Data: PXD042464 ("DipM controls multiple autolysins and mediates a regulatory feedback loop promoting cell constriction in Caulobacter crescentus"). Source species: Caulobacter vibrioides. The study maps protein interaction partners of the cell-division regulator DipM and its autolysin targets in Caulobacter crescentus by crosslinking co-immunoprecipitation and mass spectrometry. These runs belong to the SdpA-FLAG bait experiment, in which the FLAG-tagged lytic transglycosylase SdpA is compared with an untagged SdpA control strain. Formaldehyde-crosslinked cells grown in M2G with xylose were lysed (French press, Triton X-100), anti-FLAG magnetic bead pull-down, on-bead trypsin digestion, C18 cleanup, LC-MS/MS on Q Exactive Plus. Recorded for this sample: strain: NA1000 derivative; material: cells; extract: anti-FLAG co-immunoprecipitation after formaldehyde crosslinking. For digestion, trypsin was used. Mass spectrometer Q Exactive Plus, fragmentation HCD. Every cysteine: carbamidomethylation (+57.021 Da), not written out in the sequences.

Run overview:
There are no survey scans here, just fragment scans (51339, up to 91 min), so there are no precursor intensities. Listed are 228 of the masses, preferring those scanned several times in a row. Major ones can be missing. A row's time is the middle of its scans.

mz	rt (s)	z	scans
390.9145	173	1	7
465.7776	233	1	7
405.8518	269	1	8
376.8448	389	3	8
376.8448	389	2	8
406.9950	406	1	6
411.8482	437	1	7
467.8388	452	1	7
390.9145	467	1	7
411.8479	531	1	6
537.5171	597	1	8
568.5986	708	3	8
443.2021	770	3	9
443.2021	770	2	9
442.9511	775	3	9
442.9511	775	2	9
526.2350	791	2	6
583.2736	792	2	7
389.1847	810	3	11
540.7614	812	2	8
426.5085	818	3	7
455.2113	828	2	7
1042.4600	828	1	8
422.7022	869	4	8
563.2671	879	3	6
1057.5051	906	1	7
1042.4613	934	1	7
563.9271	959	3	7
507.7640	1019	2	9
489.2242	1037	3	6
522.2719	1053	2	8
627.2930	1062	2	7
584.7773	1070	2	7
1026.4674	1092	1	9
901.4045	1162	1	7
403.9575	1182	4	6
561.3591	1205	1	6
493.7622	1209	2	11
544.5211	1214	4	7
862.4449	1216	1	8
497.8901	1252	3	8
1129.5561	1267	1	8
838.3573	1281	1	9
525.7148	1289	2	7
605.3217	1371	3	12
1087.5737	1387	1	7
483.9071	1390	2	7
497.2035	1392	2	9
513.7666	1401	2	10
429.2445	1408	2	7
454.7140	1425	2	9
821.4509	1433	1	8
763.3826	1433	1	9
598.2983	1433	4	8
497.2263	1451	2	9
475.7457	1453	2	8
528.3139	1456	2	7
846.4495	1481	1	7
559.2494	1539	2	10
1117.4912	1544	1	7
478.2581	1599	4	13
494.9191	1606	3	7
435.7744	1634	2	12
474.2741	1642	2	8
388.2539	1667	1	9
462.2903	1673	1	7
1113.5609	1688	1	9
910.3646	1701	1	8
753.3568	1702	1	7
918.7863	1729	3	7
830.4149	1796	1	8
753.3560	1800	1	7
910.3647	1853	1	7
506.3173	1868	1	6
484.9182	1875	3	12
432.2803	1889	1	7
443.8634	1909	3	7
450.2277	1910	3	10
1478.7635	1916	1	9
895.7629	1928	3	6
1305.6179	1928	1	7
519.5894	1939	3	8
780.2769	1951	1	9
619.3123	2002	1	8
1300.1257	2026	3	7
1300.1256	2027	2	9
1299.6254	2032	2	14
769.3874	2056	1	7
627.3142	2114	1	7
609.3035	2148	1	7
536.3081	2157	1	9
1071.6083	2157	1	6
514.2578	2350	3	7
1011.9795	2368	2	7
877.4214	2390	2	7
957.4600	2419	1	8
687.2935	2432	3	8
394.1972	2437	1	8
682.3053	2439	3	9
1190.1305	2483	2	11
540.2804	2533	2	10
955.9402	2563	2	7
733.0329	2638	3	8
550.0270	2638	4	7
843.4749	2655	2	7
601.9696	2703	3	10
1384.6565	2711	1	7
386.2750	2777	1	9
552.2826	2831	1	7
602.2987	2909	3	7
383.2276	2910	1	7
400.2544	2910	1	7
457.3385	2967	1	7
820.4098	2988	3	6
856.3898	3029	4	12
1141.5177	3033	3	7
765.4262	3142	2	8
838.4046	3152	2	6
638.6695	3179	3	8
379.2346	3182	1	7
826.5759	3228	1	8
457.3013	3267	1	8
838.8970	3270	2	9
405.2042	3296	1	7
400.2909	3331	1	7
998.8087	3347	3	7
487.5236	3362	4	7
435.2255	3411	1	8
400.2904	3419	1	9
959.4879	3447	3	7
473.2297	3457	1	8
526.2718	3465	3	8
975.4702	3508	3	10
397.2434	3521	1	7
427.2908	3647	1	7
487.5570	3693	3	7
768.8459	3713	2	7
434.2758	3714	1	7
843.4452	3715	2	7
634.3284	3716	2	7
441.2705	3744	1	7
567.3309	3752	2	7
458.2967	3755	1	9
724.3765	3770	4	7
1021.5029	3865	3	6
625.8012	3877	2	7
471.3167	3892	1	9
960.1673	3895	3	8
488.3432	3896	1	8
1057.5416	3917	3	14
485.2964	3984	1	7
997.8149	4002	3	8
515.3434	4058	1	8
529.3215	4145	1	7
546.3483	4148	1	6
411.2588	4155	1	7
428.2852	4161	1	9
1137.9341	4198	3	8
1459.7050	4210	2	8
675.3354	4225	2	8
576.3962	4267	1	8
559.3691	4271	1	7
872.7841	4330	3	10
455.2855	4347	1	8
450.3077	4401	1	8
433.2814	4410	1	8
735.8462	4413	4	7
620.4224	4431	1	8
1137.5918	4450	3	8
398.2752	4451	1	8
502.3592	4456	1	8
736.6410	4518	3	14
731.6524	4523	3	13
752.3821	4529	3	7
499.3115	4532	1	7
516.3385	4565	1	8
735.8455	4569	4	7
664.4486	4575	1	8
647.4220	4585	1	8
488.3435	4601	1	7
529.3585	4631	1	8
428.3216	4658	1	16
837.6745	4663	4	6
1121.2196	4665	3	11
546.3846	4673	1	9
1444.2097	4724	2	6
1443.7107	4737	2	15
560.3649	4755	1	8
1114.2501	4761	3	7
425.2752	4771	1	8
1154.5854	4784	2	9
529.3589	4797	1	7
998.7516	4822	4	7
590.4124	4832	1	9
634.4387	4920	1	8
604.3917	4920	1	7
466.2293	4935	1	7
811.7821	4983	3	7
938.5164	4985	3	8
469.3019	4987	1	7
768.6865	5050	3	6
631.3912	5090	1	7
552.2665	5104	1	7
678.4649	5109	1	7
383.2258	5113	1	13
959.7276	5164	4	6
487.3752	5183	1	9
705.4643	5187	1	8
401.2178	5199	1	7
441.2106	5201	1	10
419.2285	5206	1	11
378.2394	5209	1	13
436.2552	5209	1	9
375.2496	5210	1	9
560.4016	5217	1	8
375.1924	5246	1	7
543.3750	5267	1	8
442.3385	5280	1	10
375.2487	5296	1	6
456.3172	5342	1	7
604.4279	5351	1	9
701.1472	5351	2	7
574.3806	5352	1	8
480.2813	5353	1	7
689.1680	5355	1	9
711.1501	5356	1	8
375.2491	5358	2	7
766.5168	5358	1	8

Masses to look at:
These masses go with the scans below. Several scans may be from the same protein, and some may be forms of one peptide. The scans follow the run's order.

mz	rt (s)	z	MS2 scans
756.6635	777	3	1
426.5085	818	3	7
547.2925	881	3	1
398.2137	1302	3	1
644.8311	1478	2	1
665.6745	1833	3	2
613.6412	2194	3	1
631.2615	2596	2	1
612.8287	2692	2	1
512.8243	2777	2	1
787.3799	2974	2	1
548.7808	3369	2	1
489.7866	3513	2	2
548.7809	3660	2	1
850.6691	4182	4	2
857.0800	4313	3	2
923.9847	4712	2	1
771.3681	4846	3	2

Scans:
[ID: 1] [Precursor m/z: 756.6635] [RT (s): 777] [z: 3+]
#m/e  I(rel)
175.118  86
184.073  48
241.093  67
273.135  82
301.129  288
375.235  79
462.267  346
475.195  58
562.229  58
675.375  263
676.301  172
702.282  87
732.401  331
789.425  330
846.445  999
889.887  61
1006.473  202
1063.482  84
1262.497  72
Fragment assignments: none
Peptide matches: no peptide assigned

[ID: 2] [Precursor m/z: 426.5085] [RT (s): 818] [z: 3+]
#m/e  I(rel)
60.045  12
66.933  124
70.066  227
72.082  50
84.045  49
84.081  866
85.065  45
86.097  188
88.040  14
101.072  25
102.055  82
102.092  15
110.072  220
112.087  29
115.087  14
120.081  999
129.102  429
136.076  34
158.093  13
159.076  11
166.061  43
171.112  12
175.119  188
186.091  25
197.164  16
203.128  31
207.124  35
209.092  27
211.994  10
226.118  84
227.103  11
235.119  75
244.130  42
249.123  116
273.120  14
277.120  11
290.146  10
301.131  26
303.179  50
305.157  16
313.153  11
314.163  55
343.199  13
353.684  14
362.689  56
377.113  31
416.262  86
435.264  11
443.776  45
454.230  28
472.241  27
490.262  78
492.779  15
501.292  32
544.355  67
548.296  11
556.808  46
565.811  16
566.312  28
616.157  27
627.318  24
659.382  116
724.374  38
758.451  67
Fragment assignments: [(273.120, "b3+ +TNG"), (102.055, "y1-H2O+"), (60.045, "imm. S"), (84.045, "imm. Q-NH3"), (88.040, "imm. D"), (101.072, "imm. Q"), (120.081, "imm. F")]
Peptide matches:
- TNGDFFQSM[Oxidation]NT (confidence 60%)
Source protein: Transcription termination factor Rho (rho, A0A0H3CG88), if the peptide is right

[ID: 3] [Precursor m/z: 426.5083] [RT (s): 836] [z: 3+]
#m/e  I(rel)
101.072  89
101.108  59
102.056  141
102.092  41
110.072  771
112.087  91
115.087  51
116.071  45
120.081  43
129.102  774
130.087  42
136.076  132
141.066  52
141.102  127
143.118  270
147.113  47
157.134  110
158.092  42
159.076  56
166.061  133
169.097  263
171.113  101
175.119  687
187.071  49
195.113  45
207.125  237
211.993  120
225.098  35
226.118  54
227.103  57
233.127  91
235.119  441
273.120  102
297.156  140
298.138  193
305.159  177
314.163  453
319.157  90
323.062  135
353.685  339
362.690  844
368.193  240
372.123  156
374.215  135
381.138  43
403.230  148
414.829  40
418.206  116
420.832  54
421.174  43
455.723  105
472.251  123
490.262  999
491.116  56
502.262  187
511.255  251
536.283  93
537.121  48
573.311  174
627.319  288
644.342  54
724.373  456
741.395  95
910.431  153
Fragment assignments: [(381.138, "y3+ +M[Oxidation]NT"), (273.120, "b3+ +TNG"), (102.056, "y1-H2O+"), (420.832, "parent-NH3+++"), (101.072, "imm. Q"), (120.081, "imm. F")]
Peptide matches:
- TNGDFFQSM[Oxidation]NT (confidence 60%)
Source protein: Transcription termination factor Rho (rho, A0A0H3CG88), if the peptide is right

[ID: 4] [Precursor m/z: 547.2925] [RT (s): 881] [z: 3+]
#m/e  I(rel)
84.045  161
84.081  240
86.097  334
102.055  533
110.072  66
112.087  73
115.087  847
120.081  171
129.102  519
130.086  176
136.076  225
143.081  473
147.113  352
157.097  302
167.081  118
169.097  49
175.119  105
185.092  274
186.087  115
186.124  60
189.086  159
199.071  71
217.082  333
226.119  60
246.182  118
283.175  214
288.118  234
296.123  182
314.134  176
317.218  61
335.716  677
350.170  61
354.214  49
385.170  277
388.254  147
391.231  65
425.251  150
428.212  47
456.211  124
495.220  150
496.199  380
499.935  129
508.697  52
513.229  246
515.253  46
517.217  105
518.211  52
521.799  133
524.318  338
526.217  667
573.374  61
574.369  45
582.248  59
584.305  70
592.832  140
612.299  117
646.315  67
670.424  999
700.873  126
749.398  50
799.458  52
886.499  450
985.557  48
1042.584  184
Fragment assignments: [(147.113, "y1+ +K"), (246.182, "y2+ +V"), (317.218, "y3+ +A"), (388.254, "y4+ +A"), (573.374, "y6+ +GK"), (670.424, "y7+ +P"), (335.716, "y7++"), (799.458, "y8+ +E"), (886.499, "y9+ +S"), (985.557, "y10+ +V"), (1042.584, "y11+ +G"), (521.799, "y11++"), (592.832, "y13++ +AA"), (700.873, "y15++ +SE"), (749.398, "y16++ +P"), (499.935, "y16+++"), (143.081, "b2+ +AA"), (456.211, "b5+ +PSE"), (129.102, "y1-H2O+"), (130.086, "y1-NH3+"), (391.231, "y8-H2O++"), (115.087, "a2+"), (428.212, "a5+"), (157.097, "int GV"), (167.081, "int PS-H2O"), (169.097, "int AP"), (185.092, "int PS"), (186.124, "int GK"), (189.086, "int SE-CO"), (199.071, "int SE-H2O"), (217.082, "int SE"), (283.175, "int PGK"), (288.118, "int SEA"), (296.123, "int PSE-H2O"), (314.134, "int PSE"), (354.214, "int PGKA"), (385.170, "int APSE"), (425.251, "int PGKAA"), (513.229, "int PSEAAG"), (524.318, "int PGKAAV"), (84.045, "imm. E-H2O"), (84.081, "imm. K-NH3"), (102.055, "imm. E")]
Peptide matches:
- AAPSEAAGVSEPGKAAVK (confidence 99%)
Source protein: GTPase Der (der, A0A0H3CA55)

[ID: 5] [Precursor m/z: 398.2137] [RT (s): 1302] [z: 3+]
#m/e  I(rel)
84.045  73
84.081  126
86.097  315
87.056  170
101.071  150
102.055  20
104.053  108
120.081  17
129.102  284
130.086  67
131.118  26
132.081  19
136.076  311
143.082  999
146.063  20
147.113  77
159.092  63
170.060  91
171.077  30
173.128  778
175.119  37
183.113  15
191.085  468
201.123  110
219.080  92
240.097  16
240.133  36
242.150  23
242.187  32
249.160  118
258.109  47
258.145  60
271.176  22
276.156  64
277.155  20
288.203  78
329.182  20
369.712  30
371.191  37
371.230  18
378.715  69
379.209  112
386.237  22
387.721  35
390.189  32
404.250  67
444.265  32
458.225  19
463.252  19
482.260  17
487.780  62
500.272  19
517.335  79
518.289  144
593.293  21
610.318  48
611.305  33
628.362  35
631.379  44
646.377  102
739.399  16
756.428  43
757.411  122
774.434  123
Fragment assignments: [(147.113, "y1+ +K"), (276.156, "y2+ +E"), (404.250, "y3+ +K"), (517.335, "y4+ +L"), (646.377, "y5+ +E"), (774.434, "y6+ +Q"), (387.721, "y6++"), (444.265, "y7++ +L"), (487.780, "y8++ +S"), (219.080, "b2+ +SM"), (129.102, "y1-H2O+"), (130.086, "y1-NH3+"), (258.145, "y2-H2O+"), (386.237, "y3-H2O+"), (628.362, "y5-H2O+"), (756.428, "y6-H2O+"), (757.411, "y6-NH3+"), (378.715, "y6-H2O++"), (379.209, "y6-NH3++"), (191.085, "a2+"), (329.182, "int SLQ"), (371.191, "int LQE"), (371.230, "int ELK"), (458.225, "int SLQE"), (500.272, "int ELKE"), (84.045, "imm. E-H2O"), (84.081, "imm. K-NH3"), (86.097, "imm. L/I"), (101.071, "imm. Q"), (102.055, "imm. E"), (104.053, "imm. M")]
Peptide matches:
- SMSLQELKEK (confidence 99%)
Source protein: Transcription termination factor Rho (rho, A0A0H3CG88)

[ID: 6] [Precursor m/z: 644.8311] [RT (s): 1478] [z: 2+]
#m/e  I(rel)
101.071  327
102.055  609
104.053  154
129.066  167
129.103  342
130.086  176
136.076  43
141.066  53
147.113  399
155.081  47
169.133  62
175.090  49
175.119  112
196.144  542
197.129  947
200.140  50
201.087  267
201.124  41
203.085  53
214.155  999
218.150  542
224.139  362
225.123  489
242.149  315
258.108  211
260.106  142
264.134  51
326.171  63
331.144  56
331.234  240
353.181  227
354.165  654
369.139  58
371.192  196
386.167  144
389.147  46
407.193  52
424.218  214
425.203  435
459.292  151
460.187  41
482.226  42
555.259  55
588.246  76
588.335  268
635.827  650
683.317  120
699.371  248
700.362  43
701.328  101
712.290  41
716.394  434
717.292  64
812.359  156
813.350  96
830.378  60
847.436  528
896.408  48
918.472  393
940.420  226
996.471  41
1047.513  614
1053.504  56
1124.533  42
Fragment assignments: [(147.113, "y1+ +K"), (218.150, "y2+ +A"), (331.234, "y3+ +I"), (459.292, "y4+ +Q"), (588.335, "y5+ +E"), (716.394, "y6+ +Q"), (847.436, "y7+ +M"), (424.218, "y7++"), (918.472, "y8+ +A"), (1047.513, "y9+ +E"), (242.149, "b2+ +QL"), (371.192, "b3+ +E"), (701.328, "b6+ +AMQ"), (830.378, "b7+ +E"), (129.103, "y1-H2O+"), (130.086, "y1-NH3+"), (200.140, "y2-H2O+"), (201.124, "y2-NH3+"), (699.371, "y6-NH3+"), (224.139, "b2-H2O+"), (225.123, "b2-NH3+"), (353.181, "b3-H2O+"), (354.165, "b3-NH3+"), (425.203, "b4-NH3+"), (555.259, "b5-H2O+"), (683.317, "b6-H2O+"), (812.359, "b7-H2O+"), (813.350, "b7-NH3+"), (940.420, "b8-H2O+"), (1053.504, "b9-H2O+"), (1124.533, "b10-H2O+"), (101.071, "a1+"), (214.155, "a2+"), (635.827, "parent-H2O++"), (175.090, "int AM-CO"), (201.087, "int EA"), (203.085, "int AM"), (258.108, "int QE"), (260.106, "int MQ"), (331.144, "int AMQ"), (386.167, "int QEQ"), (389.147, "int MQE"), (460.187, "int EAMQ"), (102.055, "imm. E"), (104.053, "imm. M")]
Peptide matches:
- QLEAMQEQIAK (confidence 99%)
Source protein: Methyl-accepting chemotaxis protein (CCNA_00543, A0A0H3C4X3)

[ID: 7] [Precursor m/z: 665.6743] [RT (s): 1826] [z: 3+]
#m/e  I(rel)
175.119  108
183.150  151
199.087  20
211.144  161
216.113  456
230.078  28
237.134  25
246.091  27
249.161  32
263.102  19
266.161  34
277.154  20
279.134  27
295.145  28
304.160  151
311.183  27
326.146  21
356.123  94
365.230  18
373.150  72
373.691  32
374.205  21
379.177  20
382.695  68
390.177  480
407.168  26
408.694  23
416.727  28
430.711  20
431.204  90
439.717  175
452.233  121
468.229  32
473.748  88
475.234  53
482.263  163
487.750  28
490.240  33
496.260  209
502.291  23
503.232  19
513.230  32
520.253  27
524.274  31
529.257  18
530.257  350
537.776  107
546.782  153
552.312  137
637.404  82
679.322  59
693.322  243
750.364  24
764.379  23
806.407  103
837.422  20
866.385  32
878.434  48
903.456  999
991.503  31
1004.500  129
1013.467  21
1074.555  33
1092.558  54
Fragment assignments: [(175.119, "y1+ +R"), (304.160, "y2+ +E"), (530.257, "y4+ +PE"), (693.322, "y5+ +Y"), (806.407, "y6+ +L"), (903.456, "y7+ +P"), (452.233, "y7++"), (1004.500, "y8+ +T"), (266.161, "b2+ +HK"), (365.230, "b3+ +V"), (502.291, "b4+ +H"), (764.379, "b6+ +FD"), (382.695, "b6++"), (878.434, "b7+ +N"), (439.717, "b7++"), (991.503, "b8+ +L"), (496.260, "b8++"), (1092.558, "b9+ +T"), (546.782, "b9++"), (513.230, "y4-NH3+"), (373.691, "b6-H2O++"), (430.711, "b7-H2O++"), (431.204, "b7-NH3++"), (487.750, "b8-NH3++"), (1074.555, "b9-H2O+"), (537.776, "b9-H2O++"), (837.422, "b14-H2O++"), (183.150, "int PL-CO"), (211.144, "int PL"), (230.078, "int DN"), (237.134, "int VH"), (249.161, "int LY-CO"), (263.102, "int FD"), (277.154, "int LY"), (374.205, "int PLY")]
Peptide matches:
- HKVHFDNLTPLYPEER (confidence 99%)
Source protein: Transcription termination factor Rho (rho, A0A0H3CG88)

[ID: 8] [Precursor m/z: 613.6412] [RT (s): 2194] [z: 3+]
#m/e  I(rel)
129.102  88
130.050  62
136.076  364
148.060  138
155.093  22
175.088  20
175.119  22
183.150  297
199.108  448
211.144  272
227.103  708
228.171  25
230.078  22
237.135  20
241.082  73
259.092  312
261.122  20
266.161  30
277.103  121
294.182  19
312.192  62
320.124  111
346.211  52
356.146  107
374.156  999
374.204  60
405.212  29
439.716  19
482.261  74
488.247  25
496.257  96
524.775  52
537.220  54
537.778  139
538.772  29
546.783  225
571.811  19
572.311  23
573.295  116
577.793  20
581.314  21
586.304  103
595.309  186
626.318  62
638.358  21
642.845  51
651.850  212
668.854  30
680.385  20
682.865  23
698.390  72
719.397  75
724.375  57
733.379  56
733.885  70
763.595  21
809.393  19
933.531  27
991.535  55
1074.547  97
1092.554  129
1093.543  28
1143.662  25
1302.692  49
Relative to scan 7, the neutral mass is about 156.10 Da lighter. The peaks in common include scan 7's b2+, b7++, b8++, b9+ and b9++. Moved by the same mass: that scan's y2+ to 148.060 (y1+ here), y4+ to 374.156 (y3+ here), y5+ to 537.220 (y4+ here).
Fragment assignments: [(148.060, "y1+ +E"), (277.103, "y2+ +E"), (374.156, "y3+ +P"), (537.220, "y4+ +Y"), (266.161, "b2+ +HK"), (439.716, "b7++"), (496.257, "b8++ +L"), (1092.554, "b9+ +T"), (546.783, "b9++"), (595.309, "b10++ +P"), (1302.692, "b11+ +L"), (651.850, "b11++"), (733.379, "b12++ +Y"), (130.050, "y1-H2O+"), (259.092, "y2-H2O+"), (356.146, "y3-H2O+"), (1074.547, "b9-H2O+"), (537.778, "b9-H2O++"), (586.304, "b10-H2O++"), (642.845, "b11-H2O++"), (724.375, "b12-H2O++"), (183.150, "int PL-CO"), (199.108, "int TP"), (211.144, "int PL"), (227.103, "int PE"), (228.171, "int KV"), (230.078, "int DN"), (237.135, "int VH"), (261.122, "int YP"), (294.182, "int LTP-H2O"), (312.192, "int LTP"), (374.204, "int PLY"), (136.076, "imm. Y"), (733.885, "b12++ isotope")]
Peptide matches:
- HKVHFDNLTPLYPEE (confidence 99%)
Source protein: Transcription termination factor Rho (rho, A0A0H3CG88)

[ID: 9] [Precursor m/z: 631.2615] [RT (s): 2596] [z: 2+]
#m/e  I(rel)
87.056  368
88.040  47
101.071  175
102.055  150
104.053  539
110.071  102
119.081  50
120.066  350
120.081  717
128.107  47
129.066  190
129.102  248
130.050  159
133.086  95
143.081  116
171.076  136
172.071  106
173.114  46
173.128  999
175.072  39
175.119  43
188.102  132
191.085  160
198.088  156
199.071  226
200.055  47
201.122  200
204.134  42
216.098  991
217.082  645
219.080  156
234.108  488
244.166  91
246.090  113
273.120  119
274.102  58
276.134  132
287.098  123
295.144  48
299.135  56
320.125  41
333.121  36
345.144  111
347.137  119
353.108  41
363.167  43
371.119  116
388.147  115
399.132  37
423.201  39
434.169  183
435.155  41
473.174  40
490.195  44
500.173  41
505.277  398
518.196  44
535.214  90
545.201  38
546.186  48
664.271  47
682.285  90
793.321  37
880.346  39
Fragment assignments: [(120.066, "y1+ +T"), (234.108, "y2+ +N"), (216.098, "b2+ +TN"), (273.120, "b3+ +G"), (388.147, "b4+ +D"), (535.214, "b5+ +F"), (682.285, "b6+ +F"), (102.055, "y1-H2O+"), (217.082, "y2-NH3+"), (347.137, "y3-H2O+"), (434.169, "y4-H2O+"), (435.155, "y4-NH3+"), (198.088, "b2-H2O+"), (199.071, "b2-NH3+"), (371.119, "b4-NH3+"), (664.271, "b6-H2O+"), (793.321, "b7-NH3+"), (880.346, "b8-NH3+"), (188.102, "a2+"), (172.071, "int NG"), (191.085, "int SM-CO"), (219.080, "int SM"), (246.090, "int MN"), (276.134, "int FQ"), (287.098, "int NGD"), (295.144, "int FF"), (320.125, "int GDF"), (333.121, "int SMN"), (363.167, "int FQS"), (423.201, "int FFQ"), (87.056, "imm. N"), (88.040, "imm. D"), (101.071, "imm. Q"), (104.053, "imm. M"), (120.081, "imm. F")]
Peptide matches:
- TNGDFFQSMNT (confidence 99%)
Source protein: Transcription termination factor Rho (rho, A0A0H3CG88)

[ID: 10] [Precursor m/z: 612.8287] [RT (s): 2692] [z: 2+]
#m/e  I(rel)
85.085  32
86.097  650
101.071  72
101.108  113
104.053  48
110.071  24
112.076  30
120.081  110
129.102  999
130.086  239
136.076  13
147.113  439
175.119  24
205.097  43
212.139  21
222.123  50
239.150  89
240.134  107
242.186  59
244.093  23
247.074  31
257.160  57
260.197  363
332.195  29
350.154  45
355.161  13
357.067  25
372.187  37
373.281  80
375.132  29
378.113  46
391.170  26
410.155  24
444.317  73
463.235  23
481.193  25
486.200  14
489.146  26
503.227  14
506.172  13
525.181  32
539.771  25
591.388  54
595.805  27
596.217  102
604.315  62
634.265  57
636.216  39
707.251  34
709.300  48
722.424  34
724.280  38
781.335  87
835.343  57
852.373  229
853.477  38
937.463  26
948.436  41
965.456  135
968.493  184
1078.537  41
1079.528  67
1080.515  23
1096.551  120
Fragment assignments: [(147.113, "y1+ +K"), (260.197, "y2+ +L"), (373.281, "y3+ +I"), (444.317, "y4+ +A"), (591.388, "y5+ +F"), (722.424, "y6+ +M"), (968.493, "y8+ +DM"), (1096.551, "y9+ +Q"), (257.160, "b2+ +KQ"), (372.187, "b3+ +D"), (503.227, "b4+ +M"), (634.265, "b5+ +M"), (781.335, "b6+ +F"), (391.170, "b6++"), (852.373, "b7+ +A"), (965.456, "b8+ +I"), (1078.537, "b9+ +L"), (539.771, "b9++"), (129.102, "y1-H2O+"), (130.086, "y1-NH3+"), (242.186, "y2-H2O+"), (1079.528, "y9-NH3+"), (239.150, "b2-H2O+"), (240.134, "b2-NH3+"), (355.161, "b3-NH3+"), (486.200, "b4-NH3+"), (835.343, "b7-NH3+"), (948.436, "b8-NH3+"), (101.108, "a1+"), (937.463, "a8+"), (604.315, "parent-NH3++"), (244.093, "int QD"), (247.074, "int DM"), (332.195, "int FAI"), (350.154, "int MFA"), (375.132, "int QDM"), (378.113, "int DMM"), (410.155, "int MMF"), (463.235, "int MFAI"), (481.193, "int MMFA"), (506.172, "int QDMM"), (525.181, "int DMMF"), (86.097, "imm. L/I"), (101.071, "imm. Q"), (104.053, "imm. M"), (120.081, "imm. F")]
Peptide matches:
- KQDMMFAILK (confidence 99%)
Source protein: Transcription termination factor Rho (rho, A0A0H3CG88)

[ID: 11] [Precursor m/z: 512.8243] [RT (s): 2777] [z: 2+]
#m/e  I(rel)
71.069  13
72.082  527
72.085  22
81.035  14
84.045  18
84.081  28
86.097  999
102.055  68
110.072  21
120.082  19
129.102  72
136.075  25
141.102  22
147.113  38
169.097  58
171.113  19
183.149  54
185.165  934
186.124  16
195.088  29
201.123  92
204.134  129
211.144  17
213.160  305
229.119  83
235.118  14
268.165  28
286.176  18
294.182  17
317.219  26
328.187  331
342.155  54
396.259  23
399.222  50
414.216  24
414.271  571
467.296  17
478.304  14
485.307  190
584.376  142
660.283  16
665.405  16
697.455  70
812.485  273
Fragment assignments: [(147.113, "y1+ +K"), (204.134, "y2+ +G"), (317.219, "y3+ +L"), (414.271, "y4+ +P"), (485.307, "y5+ +A"), (584.376, "y6+ +V"), (697.455, "y7+ +I"), (812.485, "y8+ +D"), (213.160, "b2+ +VI"), (328.187, "b3+ +D"), (129.102, "y1-H2O+"), (186.124, "y2-H2O+"), (396.259, "y4-H2O+"), (185.165, "a2+"), (141.102, "int AP-CO"), (169.097, "int AP"), (171.113, "int VA"), (183.149, "int PL-CO"), (201.123, "int ID-CO"), (211.144, "int PL"), (229.119, "int ID"), (268.165, "int VAP"), (399.222, "int DIVA"), (72.082, "imm. V"), (84.081, "imm. K-NH3"), (86.097, "imm. L/I")]
Peptide matches:
- VIDIVAPLGK (confidence 99%)
Source protein: Transcription termination factor Rho (rho, A0A0H3CG88)

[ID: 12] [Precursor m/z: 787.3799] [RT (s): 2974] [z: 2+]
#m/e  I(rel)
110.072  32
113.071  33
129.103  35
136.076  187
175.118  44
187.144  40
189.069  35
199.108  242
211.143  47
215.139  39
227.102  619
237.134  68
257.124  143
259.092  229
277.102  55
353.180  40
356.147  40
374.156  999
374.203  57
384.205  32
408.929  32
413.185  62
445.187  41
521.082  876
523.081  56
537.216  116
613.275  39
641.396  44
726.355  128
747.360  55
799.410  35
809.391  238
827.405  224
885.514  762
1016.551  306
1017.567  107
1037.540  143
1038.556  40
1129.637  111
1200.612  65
Compared with scan 8, this peptide measures about 265.16 Da lighter. The peaks in common include that scan's y2+, y3+ and y4+. Moved by the same mass: scan 8's b9+ to 827.405 (b7+ here), b11+ to 1037.540 (b9+ here).
Fragment assignments: [(277.102, "y2+ +EE"), (374.156, "y3+ +P"), (537.216, "y4+ +Y"), (747.360, "y6+ +PL"), (237.134, "b2+ +VH"), (384.205, "b3+ +F"), (613.275, "b5+ +DN"), (726.355, "b6+ +L"), (827.405, "b7+ +T"), (1037.540, "b9+ +PL"), (1200.612, "b10+ +Y"), (259.092, "y2-H2O+"), (356.147, "y3-H2O+"), (809.391, "b7-H2O+"), (799.410, "a7+"), (187.144, "int LT-CO"), (199.108, "int TP"), (211.143, "int PL"), (215.139, "int LT"), (227.102, "int PE"), (110.072, "imm. H"), (136.076, "imm. Y")]
Peptide matches:
- VHFDNLTPLYPEE (confidence 99%)
Source protein: Transcription termination factor Rho (rho, A0A0H3CG88)

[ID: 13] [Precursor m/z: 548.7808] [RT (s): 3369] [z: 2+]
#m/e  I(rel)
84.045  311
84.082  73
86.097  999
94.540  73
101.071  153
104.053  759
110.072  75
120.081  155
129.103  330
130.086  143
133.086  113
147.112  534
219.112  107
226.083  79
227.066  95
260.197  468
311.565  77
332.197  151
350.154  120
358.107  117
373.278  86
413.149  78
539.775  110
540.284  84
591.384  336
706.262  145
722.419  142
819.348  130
Against scan 10, the neutral mass is about 128.10 Da lighter. The peaks in common include scan 10's y1+, y2+, y3+, y5+ and y6+.
Fragment assignments: [(147.112, "y1+ +K"), (260.197, "y2+ +L"), (373.278, "y3+ +I"), (591.384, "y5+ +FA"), (722.419, "y6+ +M"), (129.103, "y1-H2O+"), (130.086, "y1-NH3+"), (226.083, "b2-H2O+"), (227.066, "b2-NH3+"), (358.107, "b3-NH3+"), (706.262, "b6-H2O+"), (819.348, "b7-H2O+"), (101.071, "a1+"), (539.775, "parent-H2O++"), (219.112, "int FA"), (332.197, "int FAI"), (350.154, "int MFA"), (84.045, "imm. Q-NH3"), (84.082, "imm. K-NH3"), (86.097, "imm. L/I"), (104.053, "imm. M"), (120.081, "imm. F")]
Peptide matches:
- QDMMFAILK (confidence 99%)
Source protein: Transcription termination factor Rho (rho, A0A0H3CG88)

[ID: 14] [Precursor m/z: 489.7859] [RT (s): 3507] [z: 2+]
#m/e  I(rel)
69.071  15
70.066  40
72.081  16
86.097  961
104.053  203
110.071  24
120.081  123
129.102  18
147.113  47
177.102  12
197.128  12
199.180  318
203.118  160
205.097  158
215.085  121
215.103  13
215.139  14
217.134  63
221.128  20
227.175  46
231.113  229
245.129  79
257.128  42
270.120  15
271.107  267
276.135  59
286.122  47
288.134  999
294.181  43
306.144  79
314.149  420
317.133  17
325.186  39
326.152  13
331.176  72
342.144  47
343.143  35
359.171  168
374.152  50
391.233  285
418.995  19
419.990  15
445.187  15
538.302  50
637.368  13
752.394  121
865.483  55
Fragment assignments: [(147.113, "y1+ +K"), (294.181, "y2+ +F"), (391.233, "y3+ +P"), (538.302, "y4+ +F"), (637.368, "y5+ +V"), (752.394, "y6+ +D"), (865.483, "y7+ +I"), (227.175, "b2+ +II"), (129.102, "y1-H2O+"), (199.180, "a2+"), (70.066, "imm. P"), (72.081, "imm. V"), (86.097, "imm. L/I"), (120.081, "imm. F")]
Peptide matches:
- IIDVFPFK (confidence 99%)
Source protein: DNA topoisomerase 4 subunit A (parC, O54478)

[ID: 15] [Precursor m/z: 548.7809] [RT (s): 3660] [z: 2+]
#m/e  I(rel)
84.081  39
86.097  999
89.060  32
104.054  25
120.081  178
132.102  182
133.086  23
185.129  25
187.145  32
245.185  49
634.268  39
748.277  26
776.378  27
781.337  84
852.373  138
Relative to scan 10, the neutral mass is about 128.10 Da lighter. Recurring here: scan 10's b5+, b6+ and b7+. Shifted by that mass: scan 10's y2+ to 132.102 (y1+ here), y3+ to 245.185 (y2+ here).
Fragment assignments: [(132.102, "y1+ +L"), (245.185, "y2+ +I"), (634.268, "b5+"), (781.337, "b6+ +F"), (852.373, "b7+ +A"), (185.129, "int AI"), (84.081, "imm. K-NH3"), (86.097, "imm. L/I"), (104.054, "imm. M"), (120.081, "imm. F")]
Peptide matches:
- KQDMMFAIL (confidence 99%)
Source protein: Transcription termination factor Rho (rho, A0A0H3CG88)

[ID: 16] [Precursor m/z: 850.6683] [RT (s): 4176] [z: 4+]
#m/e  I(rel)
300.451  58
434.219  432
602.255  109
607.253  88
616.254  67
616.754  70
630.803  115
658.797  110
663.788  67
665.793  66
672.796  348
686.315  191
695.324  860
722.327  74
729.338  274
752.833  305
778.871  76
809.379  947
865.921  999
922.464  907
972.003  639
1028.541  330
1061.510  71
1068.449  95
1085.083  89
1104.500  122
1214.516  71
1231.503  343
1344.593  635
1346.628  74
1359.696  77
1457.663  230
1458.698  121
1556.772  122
Fragment assignments: [(434.219, "y3+ +MQR"), (1104.500, "y9+"), (630.803, "y10++ +R"), (695.324, "y11++ +E"), (752.833, "y12++ +D"), (809.379, "y13++ +I"), (865.921, "y14++ +L"), (922.464, "y15++ +L"), (972.003, "y16++ +V"), (1028.541, "y17++ +I"), (1085.083, "y18++ +L"), (1068.449, "b9+"), (1231.503, "b10+ +Y"), (616.254, "b10++"), (1344.593, "b11+ +L"), (672.796, "b11++"), (1457.663, "b12+ +I"), (729.338, "b12++"), (778.871, "b13++ +V"), (686.315, "y11-H2O++"), (607.253, "b10-H2O++"), (663.788, "b11-H2O++"), (616.754, "b10++ isotope")]
Peptide matches:
- SIETNHPECYLIVLLIDERPEEVTDMQR (confidence 90%)
Source protein: Transcription termination factor Rho (rho, A0A0H3CG88)

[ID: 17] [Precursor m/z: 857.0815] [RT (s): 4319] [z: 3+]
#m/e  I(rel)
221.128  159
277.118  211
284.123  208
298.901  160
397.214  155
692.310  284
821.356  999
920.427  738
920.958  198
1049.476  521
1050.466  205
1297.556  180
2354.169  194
Fragment assignments: [(692.310, "y6+"), (821.356, "y7+ +E"), (920.427, "y8+ +V"), (1049.476, "y9+ +E"), (277.118, "int FE"), (284.123, "int PAD")]
Peptide matches:
- EKSPADLLAFAETFEVENANSMR (confidence 60%)
Source protein: Transcription termination factor Rho (rho, A0A0H3CG88), if the peptide is right

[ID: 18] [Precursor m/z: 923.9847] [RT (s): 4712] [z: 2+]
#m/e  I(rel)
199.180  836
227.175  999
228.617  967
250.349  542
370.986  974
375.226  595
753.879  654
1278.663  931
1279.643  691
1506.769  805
Fragment assignments: [(375.226, "y3+ +LDK"), (1278.663, "y12+"), (1506.769, "y14+ +PM"), (753.879, "y14++"), (227.175, "b2+ +IL"), (199.180, "a2+")]
Peptide matches:
- ILNPMGASDAIEFLLDK (confidence 90%)
Source protein: Transcription termination factor Rho (rho, A0A0H3CG88)

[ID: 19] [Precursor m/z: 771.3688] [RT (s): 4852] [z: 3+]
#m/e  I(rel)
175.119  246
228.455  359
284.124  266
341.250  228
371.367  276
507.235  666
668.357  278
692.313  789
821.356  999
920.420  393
Fragment assignments: [(175.119, "y1+ +R"), (507.235, "y4+ +NSM"), (692.313, "y6+ +NA"), (821.356, "y7+ +E"), (920.420, "y8+ +V"), (668.357, "b7+"), (284.124, "int PAD")]
Peptide matches:
- SPADLLAFAETFEVENANSMR (confidence 90%)
Source protein: Transcription termination factor Rho (rho, A0A0H3CG88)

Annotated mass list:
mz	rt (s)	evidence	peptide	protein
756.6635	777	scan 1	no label	-
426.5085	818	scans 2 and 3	TNGDFFQSM[Oxidation]NT (uncertain)	rho, if the peptide is right
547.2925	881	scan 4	AAPSEAAGVSEPGKAAVK	der
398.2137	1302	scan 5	SMSLQELKEK	rho
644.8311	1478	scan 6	QLEAMQEQIAK	Methyl-accepting chemotaxis protein (A0A0H3C4X3)
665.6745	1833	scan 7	HKVHFDNLTPLYPEER	rho
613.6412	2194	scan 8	HKVHFDNLTPLYPEE	rho
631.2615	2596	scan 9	TNGDFFQSMNT	rho
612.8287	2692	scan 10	KQDMMFAILK	rho
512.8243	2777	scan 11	VIDIVAPLGK	rho
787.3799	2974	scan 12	VHFDNLTPLYPEE	rho
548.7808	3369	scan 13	QDMMFAILK	rho
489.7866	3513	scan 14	IIDVFPFK	parC
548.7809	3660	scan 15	KQDMMFAIL	rho
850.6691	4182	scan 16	SIETNHPECYLIVLLIDERPEEVTDMQR	rho
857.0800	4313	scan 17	EKSPADLLAFAETFEVENANSMR (uncertain)	rho, if the peptide is right
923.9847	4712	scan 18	ILNPMGASDAIEFLLDK	rho
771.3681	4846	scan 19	SPADLLAFAETFEVENANSMR	rho

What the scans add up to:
- Scans 5, 7, 8, 9, 10, 11, 12, 13, 15, 16, 18 and 19: 12 peptides of Transcription termination factor Rho (rho, A0A0H3CG88). These scans cover residues 59-99, 188-203, 220-229, 253-280, 445-461 and 467-477 of its 477 residues. Scans 2, 3 and 17 may belong here too.